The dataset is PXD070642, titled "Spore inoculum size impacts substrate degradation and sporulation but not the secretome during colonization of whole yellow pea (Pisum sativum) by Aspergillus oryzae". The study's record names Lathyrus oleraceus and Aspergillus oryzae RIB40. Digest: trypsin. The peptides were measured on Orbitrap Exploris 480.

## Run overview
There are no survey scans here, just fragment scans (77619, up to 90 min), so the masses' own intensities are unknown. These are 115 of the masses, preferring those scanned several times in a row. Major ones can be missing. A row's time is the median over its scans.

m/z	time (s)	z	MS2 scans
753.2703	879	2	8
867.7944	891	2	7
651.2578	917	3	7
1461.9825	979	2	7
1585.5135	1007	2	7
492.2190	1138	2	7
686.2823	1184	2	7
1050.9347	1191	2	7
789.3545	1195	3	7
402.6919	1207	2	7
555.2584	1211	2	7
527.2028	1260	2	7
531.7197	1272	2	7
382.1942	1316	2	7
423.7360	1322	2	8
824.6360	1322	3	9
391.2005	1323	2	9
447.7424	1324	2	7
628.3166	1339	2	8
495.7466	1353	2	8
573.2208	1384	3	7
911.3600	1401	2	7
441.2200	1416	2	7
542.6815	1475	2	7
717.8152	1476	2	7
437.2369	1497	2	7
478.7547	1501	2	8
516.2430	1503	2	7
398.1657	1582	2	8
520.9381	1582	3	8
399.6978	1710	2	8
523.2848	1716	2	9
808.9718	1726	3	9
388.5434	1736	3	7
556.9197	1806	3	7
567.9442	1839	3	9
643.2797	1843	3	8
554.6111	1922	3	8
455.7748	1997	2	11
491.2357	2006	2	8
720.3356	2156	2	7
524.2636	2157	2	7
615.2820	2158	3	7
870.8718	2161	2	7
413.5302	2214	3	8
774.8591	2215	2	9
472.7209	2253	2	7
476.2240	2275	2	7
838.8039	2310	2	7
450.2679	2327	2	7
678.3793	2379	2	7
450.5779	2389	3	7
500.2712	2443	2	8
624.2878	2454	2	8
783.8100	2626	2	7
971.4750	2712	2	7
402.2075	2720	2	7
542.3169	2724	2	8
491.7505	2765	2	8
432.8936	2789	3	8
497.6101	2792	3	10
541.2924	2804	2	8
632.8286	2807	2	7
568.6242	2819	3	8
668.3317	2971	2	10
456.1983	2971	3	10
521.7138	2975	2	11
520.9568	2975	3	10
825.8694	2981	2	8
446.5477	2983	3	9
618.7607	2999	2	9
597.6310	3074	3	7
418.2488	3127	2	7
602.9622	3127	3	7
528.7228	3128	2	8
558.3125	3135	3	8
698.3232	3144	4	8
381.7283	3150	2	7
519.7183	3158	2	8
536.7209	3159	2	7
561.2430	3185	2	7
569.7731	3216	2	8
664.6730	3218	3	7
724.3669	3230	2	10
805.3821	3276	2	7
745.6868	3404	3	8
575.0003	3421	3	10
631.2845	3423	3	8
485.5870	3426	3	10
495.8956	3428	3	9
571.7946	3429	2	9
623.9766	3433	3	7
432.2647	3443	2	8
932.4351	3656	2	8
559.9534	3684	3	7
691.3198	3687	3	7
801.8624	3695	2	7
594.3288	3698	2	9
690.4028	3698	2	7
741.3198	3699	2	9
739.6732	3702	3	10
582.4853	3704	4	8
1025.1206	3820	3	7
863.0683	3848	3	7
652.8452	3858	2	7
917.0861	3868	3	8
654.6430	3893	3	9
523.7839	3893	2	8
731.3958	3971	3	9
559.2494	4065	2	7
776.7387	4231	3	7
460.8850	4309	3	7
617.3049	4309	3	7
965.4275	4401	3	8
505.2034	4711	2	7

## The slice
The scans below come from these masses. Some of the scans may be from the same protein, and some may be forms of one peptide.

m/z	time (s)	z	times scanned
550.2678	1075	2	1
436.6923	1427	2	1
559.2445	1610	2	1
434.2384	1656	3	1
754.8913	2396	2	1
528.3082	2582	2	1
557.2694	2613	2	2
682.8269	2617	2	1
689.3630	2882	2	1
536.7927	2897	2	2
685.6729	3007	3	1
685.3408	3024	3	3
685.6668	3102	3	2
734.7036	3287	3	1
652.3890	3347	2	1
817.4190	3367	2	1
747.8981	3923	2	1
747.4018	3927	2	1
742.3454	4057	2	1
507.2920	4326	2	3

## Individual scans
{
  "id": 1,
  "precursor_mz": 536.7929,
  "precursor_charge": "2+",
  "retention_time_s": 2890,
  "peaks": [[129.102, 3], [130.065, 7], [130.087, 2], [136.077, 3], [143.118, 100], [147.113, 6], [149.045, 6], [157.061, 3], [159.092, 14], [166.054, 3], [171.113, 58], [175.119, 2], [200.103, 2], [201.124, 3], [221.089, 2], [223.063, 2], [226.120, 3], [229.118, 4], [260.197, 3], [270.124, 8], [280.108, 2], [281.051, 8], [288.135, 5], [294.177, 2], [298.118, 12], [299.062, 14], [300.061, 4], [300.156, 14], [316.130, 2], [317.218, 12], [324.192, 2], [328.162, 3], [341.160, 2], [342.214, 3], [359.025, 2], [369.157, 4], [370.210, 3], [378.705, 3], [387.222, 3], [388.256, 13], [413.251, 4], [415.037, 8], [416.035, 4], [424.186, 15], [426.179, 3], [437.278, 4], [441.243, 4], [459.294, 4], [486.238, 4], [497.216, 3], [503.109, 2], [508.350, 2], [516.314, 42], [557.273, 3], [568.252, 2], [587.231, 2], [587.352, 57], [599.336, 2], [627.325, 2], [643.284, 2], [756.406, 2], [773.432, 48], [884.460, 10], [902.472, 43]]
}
Assignments: 147.113: y1 +K, 260.197: y2 +L, 317.218: y3 +G, 388.256: y4 +A, 459.294: y5 +A, 516.314: y6 +G, 587.352: y7 +A, 294.177: y7++, 773.432: y8 +W, 387.222: y8++, 902.472: y9 +E, 171.113: b2 +AV, 300.156: b3 +E, 486.238: b4 +W, 557.273: b5 +A, 129.102: y1-H2O, 130.087: y1-NH3, 756.406: y8-NH3, 378.705: y8-NH3++, 884.460: y9-H2O, 143.118: a2, 200.103: internal AGA, 201.124: internal VE-CO, 229.118: internal VE, 288.135: internal EW-CO, 298.118: internal EW-H2O, 316.130: internal EW, 159.092: immonium W
Likeliest peptide: AVEWAGAAGLK
Est. probability: 99%

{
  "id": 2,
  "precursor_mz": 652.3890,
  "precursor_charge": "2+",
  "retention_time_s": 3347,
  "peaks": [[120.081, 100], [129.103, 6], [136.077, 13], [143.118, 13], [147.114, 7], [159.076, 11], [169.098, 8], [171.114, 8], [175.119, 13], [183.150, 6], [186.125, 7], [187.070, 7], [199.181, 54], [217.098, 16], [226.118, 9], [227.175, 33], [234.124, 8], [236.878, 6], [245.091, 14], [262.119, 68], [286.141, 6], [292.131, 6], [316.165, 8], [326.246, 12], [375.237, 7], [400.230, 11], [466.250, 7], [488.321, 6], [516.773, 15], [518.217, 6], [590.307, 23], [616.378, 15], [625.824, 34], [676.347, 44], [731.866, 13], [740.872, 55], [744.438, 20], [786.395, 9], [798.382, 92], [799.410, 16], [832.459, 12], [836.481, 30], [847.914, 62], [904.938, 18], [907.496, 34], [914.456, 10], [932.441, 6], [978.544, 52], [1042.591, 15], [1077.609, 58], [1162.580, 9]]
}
Assignments: 175.119: y1 +R, 375.237: y3 +VT, 488.321: y4 +I, 616.378: y5 +Q, 744.438: y6 +Q, 907.496: y7 +Y, 978.544: y8 +A, 1077.609: y9 +V, 227.175: b2 +LI, 326.246: b3 +V, 199.181: a2, 136.077: immonium Y
Likeliest peptide: LIVAYQQIVTR
Est. probability: 99%

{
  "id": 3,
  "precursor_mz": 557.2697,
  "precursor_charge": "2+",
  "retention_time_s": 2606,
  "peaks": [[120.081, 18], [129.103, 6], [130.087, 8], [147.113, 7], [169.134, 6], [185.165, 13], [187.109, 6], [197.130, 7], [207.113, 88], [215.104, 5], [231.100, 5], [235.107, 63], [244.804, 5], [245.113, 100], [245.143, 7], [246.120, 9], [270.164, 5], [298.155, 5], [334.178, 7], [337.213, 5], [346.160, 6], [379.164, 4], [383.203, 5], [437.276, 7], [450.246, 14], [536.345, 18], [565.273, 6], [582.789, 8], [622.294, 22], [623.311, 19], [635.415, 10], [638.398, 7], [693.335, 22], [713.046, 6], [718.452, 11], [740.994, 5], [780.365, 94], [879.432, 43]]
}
Assignments: 450.246: y3 +FQR, 565.273: y4 +D, 622.294: y5 +G, 693.335: y6 +A, 780.365: y7 +S, 879.432: y8 +V, 235.107: b2 +SF, 334.178: b3 +V, 207.113: a2, 187.109: internal VS, 120.081: immonium F
Likeliest peptide: SFVSAGDFQR
Est. probability: 99%

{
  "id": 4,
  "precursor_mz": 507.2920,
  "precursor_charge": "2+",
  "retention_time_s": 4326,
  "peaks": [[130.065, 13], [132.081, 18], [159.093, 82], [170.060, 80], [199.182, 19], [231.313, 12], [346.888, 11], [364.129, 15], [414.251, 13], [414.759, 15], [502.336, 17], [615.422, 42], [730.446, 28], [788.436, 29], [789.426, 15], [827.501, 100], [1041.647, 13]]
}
Assignments: 502.336: y4, 615.422: y5 +L, 730.446: y6 +D, 827.501: y7 +P, 414.251: y7++, 159.093: immonium W
Likeliest peptide: WPDLLLTR
Est. probability: 99%

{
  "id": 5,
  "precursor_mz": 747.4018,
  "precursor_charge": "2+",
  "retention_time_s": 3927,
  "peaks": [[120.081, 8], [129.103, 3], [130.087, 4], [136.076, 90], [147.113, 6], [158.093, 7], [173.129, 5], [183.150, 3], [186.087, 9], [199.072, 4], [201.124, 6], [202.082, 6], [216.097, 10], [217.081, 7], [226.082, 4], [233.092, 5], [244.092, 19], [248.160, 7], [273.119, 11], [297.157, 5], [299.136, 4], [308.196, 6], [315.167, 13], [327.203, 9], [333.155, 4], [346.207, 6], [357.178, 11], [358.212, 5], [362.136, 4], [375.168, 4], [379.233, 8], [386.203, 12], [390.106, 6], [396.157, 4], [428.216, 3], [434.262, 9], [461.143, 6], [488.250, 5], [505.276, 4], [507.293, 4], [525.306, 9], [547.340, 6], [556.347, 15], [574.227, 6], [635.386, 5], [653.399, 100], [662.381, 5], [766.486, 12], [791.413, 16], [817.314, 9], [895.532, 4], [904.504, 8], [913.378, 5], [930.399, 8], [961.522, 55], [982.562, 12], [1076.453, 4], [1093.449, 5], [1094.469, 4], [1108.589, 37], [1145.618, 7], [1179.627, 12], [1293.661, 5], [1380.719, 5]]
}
Assignments: 147.113: y1 +K, 248.160: y2 +T, 434.262: y4 +SV, 547.340: y5 +L, 791.413: y7 +ED, 904.504: y8 +L, 961.522: y9 +G, 1108.589: y10 +F, 1179.627: y11 +A, 1293.661: y12 +N, 201.124: b2 +LS, 315.167: b3 +N, 386.203: b4 +A, 129.103: y1-H2O, 130.087: y1-NH3, 297.157: b3-H2O, 173.129: a2, 358.212: a4, 273.119: internal SNA, 333.155: internal NAF, 120.081: immonium F
Likeliest peptide: LSNAFGLEDLSVTK
Est. probability: 90%
Probably mixed in: NEIANC[+57.0215]DIYYSELPPLAQK, charge 3, m/z 746.69; its peaks: 244.092: b2, 346.207: y3, 357.178: b3, 428.216: b4, 556.347: y5, 653.399: y6, 766.486: y7, 817.314: b7, 895.532: y8, 930.399: b8, 982.562: y9, 1145.618: y10

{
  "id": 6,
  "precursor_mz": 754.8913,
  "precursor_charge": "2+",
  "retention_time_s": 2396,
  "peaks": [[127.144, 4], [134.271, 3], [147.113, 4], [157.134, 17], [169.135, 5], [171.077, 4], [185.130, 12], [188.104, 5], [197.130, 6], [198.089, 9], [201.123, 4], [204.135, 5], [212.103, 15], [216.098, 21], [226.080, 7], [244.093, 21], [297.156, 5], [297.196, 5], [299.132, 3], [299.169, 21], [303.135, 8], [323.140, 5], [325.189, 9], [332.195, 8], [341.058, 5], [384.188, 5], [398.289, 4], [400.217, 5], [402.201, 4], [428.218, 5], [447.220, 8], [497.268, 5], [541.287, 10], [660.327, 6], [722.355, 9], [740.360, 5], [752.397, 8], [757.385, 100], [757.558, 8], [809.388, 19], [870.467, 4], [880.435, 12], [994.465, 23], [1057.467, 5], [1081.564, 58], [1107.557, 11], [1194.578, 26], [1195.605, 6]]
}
Assignments: 147.113: y1 +K, 204.135: y2 +G, 332.195: y3 +Q, 447.220: y4 +D, 660.327: y7 +GGV, 757.385: y8 +P, 870.467: y9 +I, 1081.564: y11 +PN, 541.287: y11++, 185.130: b2 +AI, 299.169: b3 +N, 428.218: b4 +E, 752.397: b7 +PNI, 740.360: y8-NH3, 157.134: a2, 212.103: internal PN, 216.098: internal NE-CO, 226.080: internal NE-H2O, 244.093: internal NE, 325.189: internal PNI
Likeliest peptide: AINEPNIPGGVDQGK
Est. probability: 99%

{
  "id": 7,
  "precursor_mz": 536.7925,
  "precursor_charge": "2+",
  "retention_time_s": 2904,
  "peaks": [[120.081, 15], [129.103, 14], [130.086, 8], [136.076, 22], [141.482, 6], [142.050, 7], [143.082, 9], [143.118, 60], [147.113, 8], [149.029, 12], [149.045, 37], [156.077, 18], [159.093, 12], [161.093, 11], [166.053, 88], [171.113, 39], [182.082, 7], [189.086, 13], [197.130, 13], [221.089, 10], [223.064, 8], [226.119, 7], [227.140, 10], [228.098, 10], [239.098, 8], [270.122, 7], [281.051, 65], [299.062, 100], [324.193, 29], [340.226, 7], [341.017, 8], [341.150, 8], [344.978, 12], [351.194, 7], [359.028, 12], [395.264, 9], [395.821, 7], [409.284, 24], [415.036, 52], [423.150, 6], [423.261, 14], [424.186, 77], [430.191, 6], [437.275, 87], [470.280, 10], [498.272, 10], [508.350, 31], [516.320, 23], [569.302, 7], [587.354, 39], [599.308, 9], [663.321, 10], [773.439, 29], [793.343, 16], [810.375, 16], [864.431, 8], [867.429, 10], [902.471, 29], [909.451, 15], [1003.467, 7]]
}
The same precursor as scan 1 and at about the same time. The peaks in common include scan 1's b2, y1, y6, y7, y8 and y9.
Assignments: 147.113: y1 +K, 516.320: y6, 587.354: y7 +A, 773.439: y8 +W, 902.471: y9 +E, 171.113: b2 +AV, 129.103: y1-H2O, 130.086: y1-NH3, 143.118: a2, 159.093: immonium W
Likeliest peptide: AVEWAGAAGLK
Est. probability: 99%

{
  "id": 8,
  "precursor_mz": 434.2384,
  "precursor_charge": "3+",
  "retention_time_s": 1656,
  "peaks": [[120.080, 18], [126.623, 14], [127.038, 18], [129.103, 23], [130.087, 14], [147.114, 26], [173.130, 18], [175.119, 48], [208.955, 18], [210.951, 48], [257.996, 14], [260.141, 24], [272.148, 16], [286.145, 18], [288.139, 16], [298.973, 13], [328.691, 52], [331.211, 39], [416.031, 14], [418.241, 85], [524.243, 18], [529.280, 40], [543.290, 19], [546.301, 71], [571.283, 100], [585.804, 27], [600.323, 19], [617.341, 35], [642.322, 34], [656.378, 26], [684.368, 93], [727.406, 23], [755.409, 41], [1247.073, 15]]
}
Assignments: 175.119: y1 +R, 331.211: y3 +GV, 418.241: y4 +S, 546.301: y5 +Q, 617.341: y6 +A, 571.283: b5, 286.145: b5++, 684.368: b6 +L, 755.409: b7 +A, 529.280: y5-NH3, 585.804: y11-NH3++, 543.290: a5, 656.378: a6
Likeliest peptide: IDRDALAQSGVR
Est. probability: 99%

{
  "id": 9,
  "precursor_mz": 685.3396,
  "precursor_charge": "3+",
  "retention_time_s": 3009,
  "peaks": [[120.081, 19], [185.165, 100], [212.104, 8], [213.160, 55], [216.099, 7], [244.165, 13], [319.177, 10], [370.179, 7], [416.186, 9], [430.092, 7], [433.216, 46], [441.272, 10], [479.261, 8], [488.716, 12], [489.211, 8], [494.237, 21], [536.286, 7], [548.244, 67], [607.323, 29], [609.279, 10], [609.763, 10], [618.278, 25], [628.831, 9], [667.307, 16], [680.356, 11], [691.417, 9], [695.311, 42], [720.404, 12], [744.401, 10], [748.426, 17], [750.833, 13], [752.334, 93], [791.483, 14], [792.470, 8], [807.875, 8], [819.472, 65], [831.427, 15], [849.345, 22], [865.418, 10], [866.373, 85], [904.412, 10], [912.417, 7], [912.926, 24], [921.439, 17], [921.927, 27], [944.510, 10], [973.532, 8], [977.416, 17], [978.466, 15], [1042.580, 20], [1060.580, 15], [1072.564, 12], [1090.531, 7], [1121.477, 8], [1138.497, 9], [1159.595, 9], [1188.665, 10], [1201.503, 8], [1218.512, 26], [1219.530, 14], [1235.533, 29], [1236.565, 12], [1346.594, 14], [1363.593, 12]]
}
Assignments: 319.177: y3 +SGR, 433.216: y4 +N, 548.244: y5 +D, 695.311: y6 +F, 752.334: y7 +G, 866.373: y8 +N, 1138.497: y11 +GSQ, 1235.533: y12 +P, 618.278: y12++, 1363.593: y14 +GA, 750.833: y15++ +H, 921.439: y18++ +IDL, 213.160: b2 +VL, 441.272: b4 +ID, 691.417: b6 +LH, 748.426: b7 +G, 819.472: b8 +A, 973.532: b10 +PG, 1060.580: b11 +S, 680.356: b14++ +QNG, 416.186: y4-NH3, 849.345: y8-NH3, 977.416: y9-NH3, 488.716: y9-H2O++, 489.211: y9-NH3++, 1121.477: y11-NH3, 1218.512: y12-NH3, 609.279: y12-H2O++, 609.763: y12-NH3++, 1346.594: y14-NH3, 912.417: y18-H2O++, 912.926: y18-NH3++, 1042.580: b11-H2O, 185.165: a2, 791.483: a8, 216.099: internal SQ, 479.261: internal IDLH, 120.081: immonium F
Likeliest peptide: VLIDLHGAPGSQNGFDNSGR
Est. probability: 99%

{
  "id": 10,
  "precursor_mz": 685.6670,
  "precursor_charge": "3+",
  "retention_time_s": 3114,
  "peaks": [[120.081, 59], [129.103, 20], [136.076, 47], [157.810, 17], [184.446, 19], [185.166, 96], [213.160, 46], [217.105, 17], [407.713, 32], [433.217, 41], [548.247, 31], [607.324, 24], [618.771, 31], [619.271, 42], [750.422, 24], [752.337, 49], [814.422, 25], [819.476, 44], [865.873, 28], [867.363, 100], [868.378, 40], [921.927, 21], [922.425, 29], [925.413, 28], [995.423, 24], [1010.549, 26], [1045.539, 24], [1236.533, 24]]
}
Relative to scan 9, the neutral mass is about 0.98 Da heavier. Recurring here: scan 9's b2, b8, y4, y5 and y7. Shifted by that mass, divided by the ion's charge: that scan's y8 to 867.363, y12 to 1236.533, y12++ to 618.771, y18++ to 921.927.
Assignments: 433.217: y4, 548.247: y5 +D, 752.337: y7 +GF, 867.363: y8 +N[+0.9840], 995.423: y9 +Q, 1236.533: y12 +PGS, 618.771: y12++, 921.927: y18++, 213.160: b2 +VL, 819.476: b8, 185.166: a2, 120.081: immonium F, 619.271: y12++ isotope, 922.425: y18++ isotope
Likeliest peptide: VLIDLHGAPGSQN[+0.9840]GFDNSGR
Est. probability: 90%

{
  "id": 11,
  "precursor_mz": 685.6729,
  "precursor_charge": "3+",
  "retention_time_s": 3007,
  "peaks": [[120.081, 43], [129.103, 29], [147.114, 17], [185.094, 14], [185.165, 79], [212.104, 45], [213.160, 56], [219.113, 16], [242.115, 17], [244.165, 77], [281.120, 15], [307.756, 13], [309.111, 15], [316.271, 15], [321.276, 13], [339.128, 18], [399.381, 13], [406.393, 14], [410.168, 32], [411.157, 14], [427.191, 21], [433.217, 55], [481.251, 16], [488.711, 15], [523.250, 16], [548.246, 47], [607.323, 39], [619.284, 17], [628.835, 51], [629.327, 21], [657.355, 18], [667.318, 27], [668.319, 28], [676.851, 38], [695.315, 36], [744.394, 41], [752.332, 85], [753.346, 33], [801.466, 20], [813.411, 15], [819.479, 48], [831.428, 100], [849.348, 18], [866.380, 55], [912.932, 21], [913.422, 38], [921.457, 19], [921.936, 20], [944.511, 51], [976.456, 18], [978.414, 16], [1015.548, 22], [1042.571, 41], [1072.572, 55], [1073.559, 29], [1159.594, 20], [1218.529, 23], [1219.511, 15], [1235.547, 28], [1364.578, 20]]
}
Assignments: 433.217: y4, 548.246: y5 +D, 695.315: y6 +F, 752.332: y7 +G, 866.380: y8 +N, 1235.547: y12, 213.160: b2 +VL, 819.479: b8, 849.348: y8-NH3, 1218.529: y12-NH3, 912.932: y18-NH3++, 801.466: b8-H2O, 1042.571: b11-H2O, 185.165: a2, 242.115: internal PGS, 120.081: immonium F
Likeliest peptide: VLIDLHGAPGSQNGFDNSGR selected as M+1
Est. probability: 90%

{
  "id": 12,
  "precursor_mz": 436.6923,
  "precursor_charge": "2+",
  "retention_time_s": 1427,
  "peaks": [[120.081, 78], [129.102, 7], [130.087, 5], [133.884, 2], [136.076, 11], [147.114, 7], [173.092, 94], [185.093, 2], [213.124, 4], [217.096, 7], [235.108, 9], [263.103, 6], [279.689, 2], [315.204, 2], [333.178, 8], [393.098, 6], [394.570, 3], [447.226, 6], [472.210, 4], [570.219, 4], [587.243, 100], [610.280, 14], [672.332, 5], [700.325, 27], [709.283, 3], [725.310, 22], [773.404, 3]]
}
Assignments: 147.114: y1 +K, 333.178: y3 +GE, 447.226: y4 +N, 610.280: y5 +Y, 725.310: y6 +D, 263.103: b2 +FD, 129.102: y1-H2O, 130.087: y1-NH3, 235.108: a2, 120.081: immonium F, 136.076: immonium Y
Likeliest peptide: FDYNGEK
Est. probability: 99%

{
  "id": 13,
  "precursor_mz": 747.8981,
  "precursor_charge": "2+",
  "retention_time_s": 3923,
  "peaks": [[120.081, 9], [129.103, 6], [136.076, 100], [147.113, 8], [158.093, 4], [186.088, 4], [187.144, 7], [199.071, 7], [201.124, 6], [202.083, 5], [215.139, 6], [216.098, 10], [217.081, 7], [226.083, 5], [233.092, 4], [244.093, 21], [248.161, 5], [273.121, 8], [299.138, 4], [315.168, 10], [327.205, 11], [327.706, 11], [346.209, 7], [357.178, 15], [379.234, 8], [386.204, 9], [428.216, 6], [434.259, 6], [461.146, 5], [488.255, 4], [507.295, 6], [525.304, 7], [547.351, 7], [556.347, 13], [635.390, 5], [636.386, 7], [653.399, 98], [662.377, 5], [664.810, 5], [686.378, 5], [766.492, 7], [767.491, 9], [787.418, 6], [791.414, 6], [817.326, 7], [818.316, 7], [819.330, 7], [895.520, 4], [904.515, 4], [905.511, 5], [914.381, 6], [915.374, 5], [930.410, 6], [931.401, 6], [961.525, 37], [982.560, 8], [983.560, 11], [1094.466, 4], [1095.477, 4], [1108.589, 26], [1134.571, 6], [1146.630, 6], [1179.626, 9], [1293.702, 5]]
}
Assignments: 147.113: y1 +K, 248.161: y2 +T, 434.259: y4 +SV, 547.351: y5 +L, 662.377: y6 +D, 791.414: y7 +E, 904.515: y8 +L, 961.525: y9 +G, 1108.589: y10 +F, 1179.626: y11 +A, 201.124: b2 +LS, 315.168: b3 +N, 386.204: b4 +A, 129.103: y1-H2O, 930.410: b9-NH3, 273.121: internal SNA, 120.081: immonium F, 905.511: y8 isotope
Likeliest peptide: LSNAFGLEDLSVTK selected as M+1
Est. probability: 99%

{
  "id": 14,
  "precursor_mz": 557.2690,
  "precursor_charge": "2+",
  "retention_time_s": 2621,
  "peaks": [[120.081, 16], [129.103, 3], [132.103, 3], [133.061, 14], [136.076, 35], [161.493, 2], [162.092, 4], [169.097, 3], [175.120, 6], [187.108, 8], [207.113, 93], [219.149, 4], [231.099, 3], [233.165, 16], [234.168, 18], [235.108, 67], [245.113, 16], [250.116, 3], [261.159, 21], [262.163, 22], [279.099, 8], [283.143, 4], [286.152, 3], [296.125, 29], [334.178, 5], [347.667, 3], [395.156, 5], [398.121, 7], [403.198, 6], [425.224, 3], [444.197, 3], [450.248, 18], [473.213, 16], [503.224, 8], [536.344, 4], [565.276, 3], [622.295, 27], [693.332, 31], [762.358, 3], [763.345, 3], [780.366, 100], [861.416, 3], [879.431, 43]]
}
The same precursor as scan 3 and at about the same time. Shared peaks include scan 3's b2, b3, y3, y4, y5, y6, y7 and y8.
Assignments: 175.120: y1 +R, 450.248: y3 +FQ, 565.276: y4 +D, 622.295: y5 +G, 693.332: y6 +A, 780.366: y7 +S, 879.431: y8 +V, 235.108: b2 +SF, 334.178: b3 +V, 286.152: y2-NH3, 762.358: y7-H2O, 763.345: y7-NH3, 861.416: y8-H2O, 403.198: b4-H2O, 207.113: a2, 169.097: internal VS-H2O, 187.108: internal VS, 120.081: immonium F
Likeliest peptide: SFVSAGDFQR
Est. probability: 99%

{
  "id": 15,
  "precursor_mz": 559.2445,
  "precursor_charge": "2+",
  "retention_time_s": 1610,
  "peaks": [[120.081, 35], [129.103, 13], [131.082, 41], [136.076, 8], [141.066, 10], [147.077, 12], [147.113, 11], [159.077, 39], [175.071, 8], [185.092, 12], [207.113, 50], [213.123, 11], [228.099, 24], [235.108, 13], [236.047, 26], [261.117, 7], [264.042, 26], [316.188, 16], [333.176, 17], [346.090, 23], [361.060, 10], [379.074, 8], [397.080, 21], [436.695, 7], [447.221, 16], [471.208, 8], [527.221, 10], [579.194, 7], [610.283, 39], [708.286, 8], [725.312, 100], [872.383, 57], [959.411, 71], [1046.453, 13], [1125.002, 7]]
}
Relative to scan 12, this peptide measures about 245.10 Da heavier. Recurring here: that scan's y1, y3, y4, y5 and y6.
Assignments: 147.113: y1 +K, 333.176: y3 +GE, 447.221: y4 +N, 610.283: y5 +Y, 725.312: y6 +D, 872.383: y7 +F, 436.695: y7++, 959.411: y8 +S, 1046.453: y9 +S, 159.077: b2 +AS, 129.103: y1-H2O, 708.286: y6-NH3, 471.208: y8-H2O++, 141.066: b2-H2O, 228.099: b3-H2O, 131.082: a2, 147.077: internal SS-CO, 175.071: internal SS, 207.113: internal SF-CO, 235.108: internal SF, 120.081: immonium F, 136.076: immonium Y
Likeliest peptide: ASSFDYNGEK
Est. probability: 99%

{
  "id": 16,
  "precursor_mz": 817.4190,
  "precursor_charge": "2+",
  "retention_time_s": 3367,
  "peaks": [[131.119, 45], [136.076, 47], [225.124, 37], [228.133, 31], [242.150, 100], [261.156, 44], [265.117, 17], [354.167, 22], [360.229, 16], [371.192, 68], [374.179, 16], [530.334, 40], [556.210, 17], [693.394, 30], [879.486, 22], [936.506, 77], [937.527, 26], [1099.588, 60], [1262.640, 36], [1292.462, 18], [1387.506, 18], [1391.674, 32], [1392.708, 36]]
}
Assignments: 261.156: y2 +NK, 360.229: y3 +V, 530.334: y5 +GI, 693.394: y6 +Y, 879.486: y8 +SV, 936.506: y9 +G, 1099.588: y10 +Y, 1262.640: y11 +Y, 1391.674: y12 +E, 242.150: b2 +LQ, 371.192: b3 +E, 225.124: b2-NH3, 354.167: b3-NH3, 136.076: immonium Y
Likeliest peptide: LQEYYGSVYGIVNK selected as M+1
Est. probability: 99%

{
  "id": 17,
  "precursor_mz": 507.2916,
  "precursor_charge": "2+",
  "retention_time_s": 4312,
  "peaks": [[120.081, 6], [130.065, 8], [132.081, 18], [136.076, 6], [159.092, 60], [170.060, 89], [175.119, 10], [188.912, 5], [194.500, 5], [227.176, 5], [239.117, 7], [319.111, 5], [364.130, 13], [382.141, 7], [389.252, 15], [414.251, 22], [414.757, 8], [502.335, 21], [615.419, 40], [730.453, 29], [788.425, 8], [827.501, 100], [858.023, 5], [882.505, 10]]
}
The same precursor as scan 4 and at about the same time. Recurring here: scan 4's y4, y5, y6, y7 and y7++.
Assignments: 175.119: y1 +R, 389.252: y3 +LT, 502.335: y4 +L, 615.419: y5 +L, 730.453: y6 +D, 827.501: y7 +P, 414.251: y7++, 227.176: internal LL, 159.092: immonium W
Likeliest peptide: WPDLLLTR
Est. probability: 99%

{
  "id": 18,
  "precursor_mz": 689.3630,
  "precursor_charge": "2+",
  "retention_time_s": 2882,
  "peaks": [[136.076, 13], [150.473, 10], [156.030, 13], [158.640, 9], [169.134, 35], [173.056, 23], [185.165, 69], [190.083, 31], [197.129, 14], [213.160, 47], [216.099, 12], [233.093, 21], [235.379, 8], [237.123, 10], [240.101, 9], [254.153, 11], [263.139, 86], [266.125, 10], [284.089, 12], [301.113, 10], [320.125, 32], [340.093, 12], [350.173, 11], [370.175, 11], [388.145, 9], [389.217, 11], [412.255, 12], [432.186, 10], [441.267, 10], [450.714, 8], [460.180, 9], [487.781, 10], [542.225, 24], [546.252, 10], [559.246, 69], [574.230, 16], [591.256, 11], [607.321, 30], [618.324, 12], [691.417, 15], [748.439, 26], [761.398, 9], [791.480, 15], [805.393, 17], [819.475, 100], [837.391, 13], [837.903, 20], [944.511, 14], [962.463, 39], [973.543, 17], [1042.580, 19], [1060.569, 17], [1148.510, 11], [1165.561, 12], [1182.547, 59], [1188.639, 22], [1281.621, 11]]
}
Against scan 9, this peptide measures about 676.29 Da lighter. Recurring here: that scan's b2, b4, b6, b7, b8, b10 and b11. Moved by the same mass: that scan's y8 to 190.083 (y2 here), y12 to 559.246 (y6 here).
Assignments: 190.083: y2 +NG, 559.246: y6, 1165.561: y12, 213.160: b2 +VL, 441.267: b4 +ID, 691.417: b6 +LH, 748.439: b7 +G, 819.475: b8 +A, 973.543: b10 +PG, 1060.569: b11 +S, 1188.639: b12 +Q, 173.056: y2-NH3, 301.113: y3-NH3, 388.145: y4-NH3, 542.225: y6-NH3, 1042.580: b11-H2O, 185.165: a2, 791.480: a8, 216.099: internal SQ, 266.125: internal HGA, 370.175: internal PGSQ
Likeliest peptide: VLIDLHGAPGSQNG
Est. probability: 99%

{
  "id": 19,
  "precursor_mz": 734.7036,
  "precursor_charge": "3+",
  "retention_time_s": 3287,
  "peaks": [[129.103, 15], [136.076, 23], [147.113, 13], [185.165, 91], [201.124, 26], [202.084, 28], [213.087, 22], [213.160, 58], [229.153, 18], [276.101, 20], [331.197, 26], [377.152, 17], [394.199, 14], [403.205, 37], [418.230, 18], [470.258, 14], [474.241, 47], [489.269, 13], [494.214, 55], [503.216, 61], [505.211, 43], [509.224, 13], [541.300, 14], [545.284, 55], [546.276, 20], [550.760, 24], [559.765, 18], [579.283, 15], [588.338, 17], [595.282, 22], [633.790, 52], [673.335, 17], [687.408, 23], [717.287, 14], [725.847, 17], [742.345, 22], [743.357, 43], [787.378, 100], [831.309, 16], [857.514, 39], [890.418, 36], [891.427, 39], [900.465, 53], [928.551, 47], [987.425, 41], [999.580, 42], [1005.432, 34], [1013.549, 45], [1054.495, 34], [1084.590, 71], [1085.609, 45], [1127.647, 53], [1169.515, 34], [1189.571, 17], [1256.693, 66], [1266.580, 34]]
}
Assignments: 403.205: y4, 474.241: y5 +A, 545.284: y6 +A, 673.335: y7 +Q, 787.378: y8 +N, 394.199: y8++, 900.465: y9 +L, 1013.549: y10 +L, 1084.590: y11 +A, 276.101: b2 +M[+15.9949]Q, 505.211: b4 +QT, 1005.432: b9, 1189.571: b11 +IA, 987.425: b9-H2O
Likeliest peptide: M[+15.9949]QQTPTTNSIALLNQAAGGNR
Est. probability: 99%
Probably mixed in: LVEGAAAGIVVASPSK, charge 2, m/z 734.92; its peaks: 147.113: y1, 213.160: b2, 331.197: y3, 418.230: y4, 470.258: b5, 489.269: y5, 541.300: b6, 588.338: y6, 687.408: y7, 857.514: y9, 928.551: y10, 999.580: y11, 1127.647: y13, 1256.693: y14

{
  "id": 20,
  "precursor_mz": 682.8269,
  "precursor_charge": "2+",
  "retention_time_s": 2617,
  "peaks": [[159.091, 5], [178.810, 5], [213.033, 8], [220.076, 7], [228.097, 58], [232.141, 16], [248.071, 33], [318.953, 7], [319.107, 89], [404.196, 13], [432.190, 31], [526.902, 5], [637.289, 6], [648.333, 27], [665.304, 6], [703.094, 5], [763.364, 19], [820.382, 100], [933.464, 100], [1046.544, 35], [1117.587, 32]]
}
Assignments: 232.141: y2 +GR, 648.333: y6, 763.364: y7 +D, 820.382: y8 +G, 933.464: y9 +I, 1046.544: y10 +I, 1117.587: y11 +A, 248.071: b2 +SC[+57.0215], 319.107: b3 +A, 432.190: b4 +I, 220.076: a2, 404.196: a4
Likeliest peptide: SC[+57.0215]AIIGDSITDGR
Est. probability: 99%

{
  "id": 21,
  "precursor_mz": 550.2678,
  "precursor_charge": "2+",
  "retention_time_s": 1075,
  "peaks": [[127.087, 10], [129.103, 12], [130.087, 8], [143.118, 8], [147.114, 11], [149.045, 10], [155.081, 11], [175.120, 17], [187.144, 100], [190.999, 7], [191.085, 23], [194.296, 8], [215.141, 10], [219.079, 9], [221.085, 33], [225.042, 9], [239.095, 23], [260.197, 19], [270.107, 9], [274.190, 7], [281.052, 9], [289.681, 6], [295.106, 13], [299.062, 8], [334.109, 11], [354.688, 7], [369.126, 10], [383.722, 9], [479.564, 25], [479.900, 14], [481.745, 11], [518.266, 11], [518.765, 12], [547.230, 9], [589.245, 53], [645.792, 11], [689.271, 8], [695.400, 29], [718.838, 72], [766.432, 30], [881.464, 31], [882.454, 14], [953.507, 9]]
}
Assignments: 175.120: y1 +R, 274.190: y2 +V, 695.400: y6, 766.432: y7 +A, 383.722: y7++, 881.464: y8 +D, 219.079: b2 +M[+15.9949]A, 334.109: b3 +D, 155.081: b2-CH4SO, 270.107: b3-CH4SO, 191.085: a2
Likeliest peptide: M[+15.9949]ADAGLNHVR
Est. probability: 99%

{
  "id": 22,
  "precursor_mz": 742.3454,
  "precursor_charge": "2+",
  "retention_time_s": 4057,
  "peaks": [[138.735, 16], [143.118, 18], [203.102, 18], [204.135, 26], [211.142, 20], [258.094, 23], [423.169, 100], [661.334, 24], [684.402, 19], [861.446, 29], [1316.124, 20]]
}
Assignments: 204.135: y2 +GK, 661.334: y6, 861.446: y8 +SL, 203.102: b2 +TT
Likeliest peptide: TTSWM[+15.9949]SLGDWVGK
Est. probability: 90%

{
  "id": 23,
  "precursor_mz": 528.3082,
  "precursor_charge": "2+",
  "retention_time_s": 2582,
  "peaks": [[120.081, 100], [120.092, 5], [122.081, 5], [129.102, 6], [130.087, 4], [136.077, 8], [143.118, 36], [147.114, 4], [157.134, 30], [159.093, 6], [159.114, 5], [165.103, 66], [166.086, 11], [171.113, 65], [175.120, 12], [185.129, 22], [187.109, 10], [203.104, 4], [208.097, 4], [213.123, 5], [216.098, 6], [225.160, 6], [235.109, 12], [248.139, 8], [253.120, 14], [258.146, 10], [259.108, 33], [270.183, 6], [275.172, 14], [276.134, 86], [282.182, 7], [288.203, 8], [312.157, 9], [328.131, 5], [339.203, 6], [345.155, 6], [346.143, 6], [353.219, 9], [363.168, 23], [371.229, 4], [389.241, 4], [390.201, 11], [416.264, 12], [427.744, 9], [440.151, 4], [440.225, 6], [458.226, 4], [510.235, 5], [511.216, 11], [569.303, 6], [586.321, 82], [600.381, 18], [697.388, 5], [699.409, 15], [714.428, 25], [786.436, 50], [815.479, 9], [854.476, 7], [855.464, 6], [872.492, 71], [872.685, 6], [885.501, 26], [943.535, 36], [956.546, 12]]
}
Assignments: 147.114: y1 +K, 275.172: y2 +Q, 390.201: y3 +D, 586.321: y5 +PV, 699.409: y6 +L, 786.436: y7 +S, 885.501: y8 +V, 956.546: y9 +A, 171.113: b2 +VA, 270.183: b3 +V, 129.102: y1-H2O, 130.087: y1-NH3, 258.146: y2-NH3, 569.303: y5-NH3, 339.203: b4-H2O, 143.118: a2, 312.157: internal PVD, 371.229: internal AVSL
Likeliest peptide: VAVSLPVDQK
Est. probability: 99%

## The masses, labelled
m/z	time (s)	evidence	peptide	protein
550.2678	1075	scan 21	M[+15.9949]ADAGLNHVR	exgA
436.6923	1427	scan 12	FDYNGEK	exgA
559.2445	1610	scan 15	ASSFDYNGEK	exgA
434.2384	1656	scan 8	IDRDALAQSGVR	DNA, SC111 (Q2U8P5)
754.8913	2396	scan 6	AINEPNIPGGVDQGK	exgA
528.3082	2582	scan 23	VAVSLPVDQK	DNA, SC111 (Q2U8P5)
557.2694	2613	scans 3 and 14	SFVSAGDFQR	exgA
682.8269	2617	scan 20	SC[+57.0215]AIIGDSITDGR	DNA, SC111 (Q2U8P5)
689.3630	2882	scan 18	VLIDLHGAPGSQNG	exgA
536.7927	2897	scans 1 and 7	AVEWAGAAGLK	exgA
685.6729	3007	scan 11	VLIDLHGAPGSQNGFDNSGR selected as M+1	exgA
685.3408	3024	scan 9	VLIDLHGAPGSQNGFDNSGR	exgA
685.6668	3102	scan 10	VLIDLHGAPGSQN[+0.9840]GFDNSGR	exgA
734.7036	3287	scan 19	M[+15.9949]QQTPTTNSIALLNQAAGGNR	DNA, SC111 (Q2U8P5)
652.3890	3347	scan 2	LIVAYQQIVTR	DNA, SC111 (Q2U8P5)
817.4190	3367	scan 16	LQEYYGSVYGIVNK selected as M+1	exgA
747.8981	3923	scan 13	LSNAFGLEDLSVTK selected as M+1	DNA, SC111 (Q2U8P5)
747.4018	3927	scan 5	LSNAFGLEDLSVTK	DNA, SC111 (Q2U8P5)
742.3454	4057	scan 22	TTSWM[+15.9949]SLGDWVGK	DNA, SC111 (Q2U8P5)
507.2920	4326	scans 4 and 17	WPDLLLTR	DNA, SC111 (Q2U8P5)

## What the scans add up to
- Scans 1, 3, 6, 7, 9, 10, 11, 12, 14, 15, 16, 18 and 21: 9 peptides of Glucan 1,3-beta-glucosidase A (exgA, Q7Z9L3). These scans cover residues 21-30, 83-102, 129-159 and 196-224 of its 405 residues.
- Scans 2, 4, 5, 8, 13, 17, 19, 20, 22 and 23: 8 peptides of DNA, SC111 (AO090701000345, Q2U8P5). These scans cover residues 93-116, 184-196, 226-238, 248-276, 290-301 and 329-339 of its 442 residues.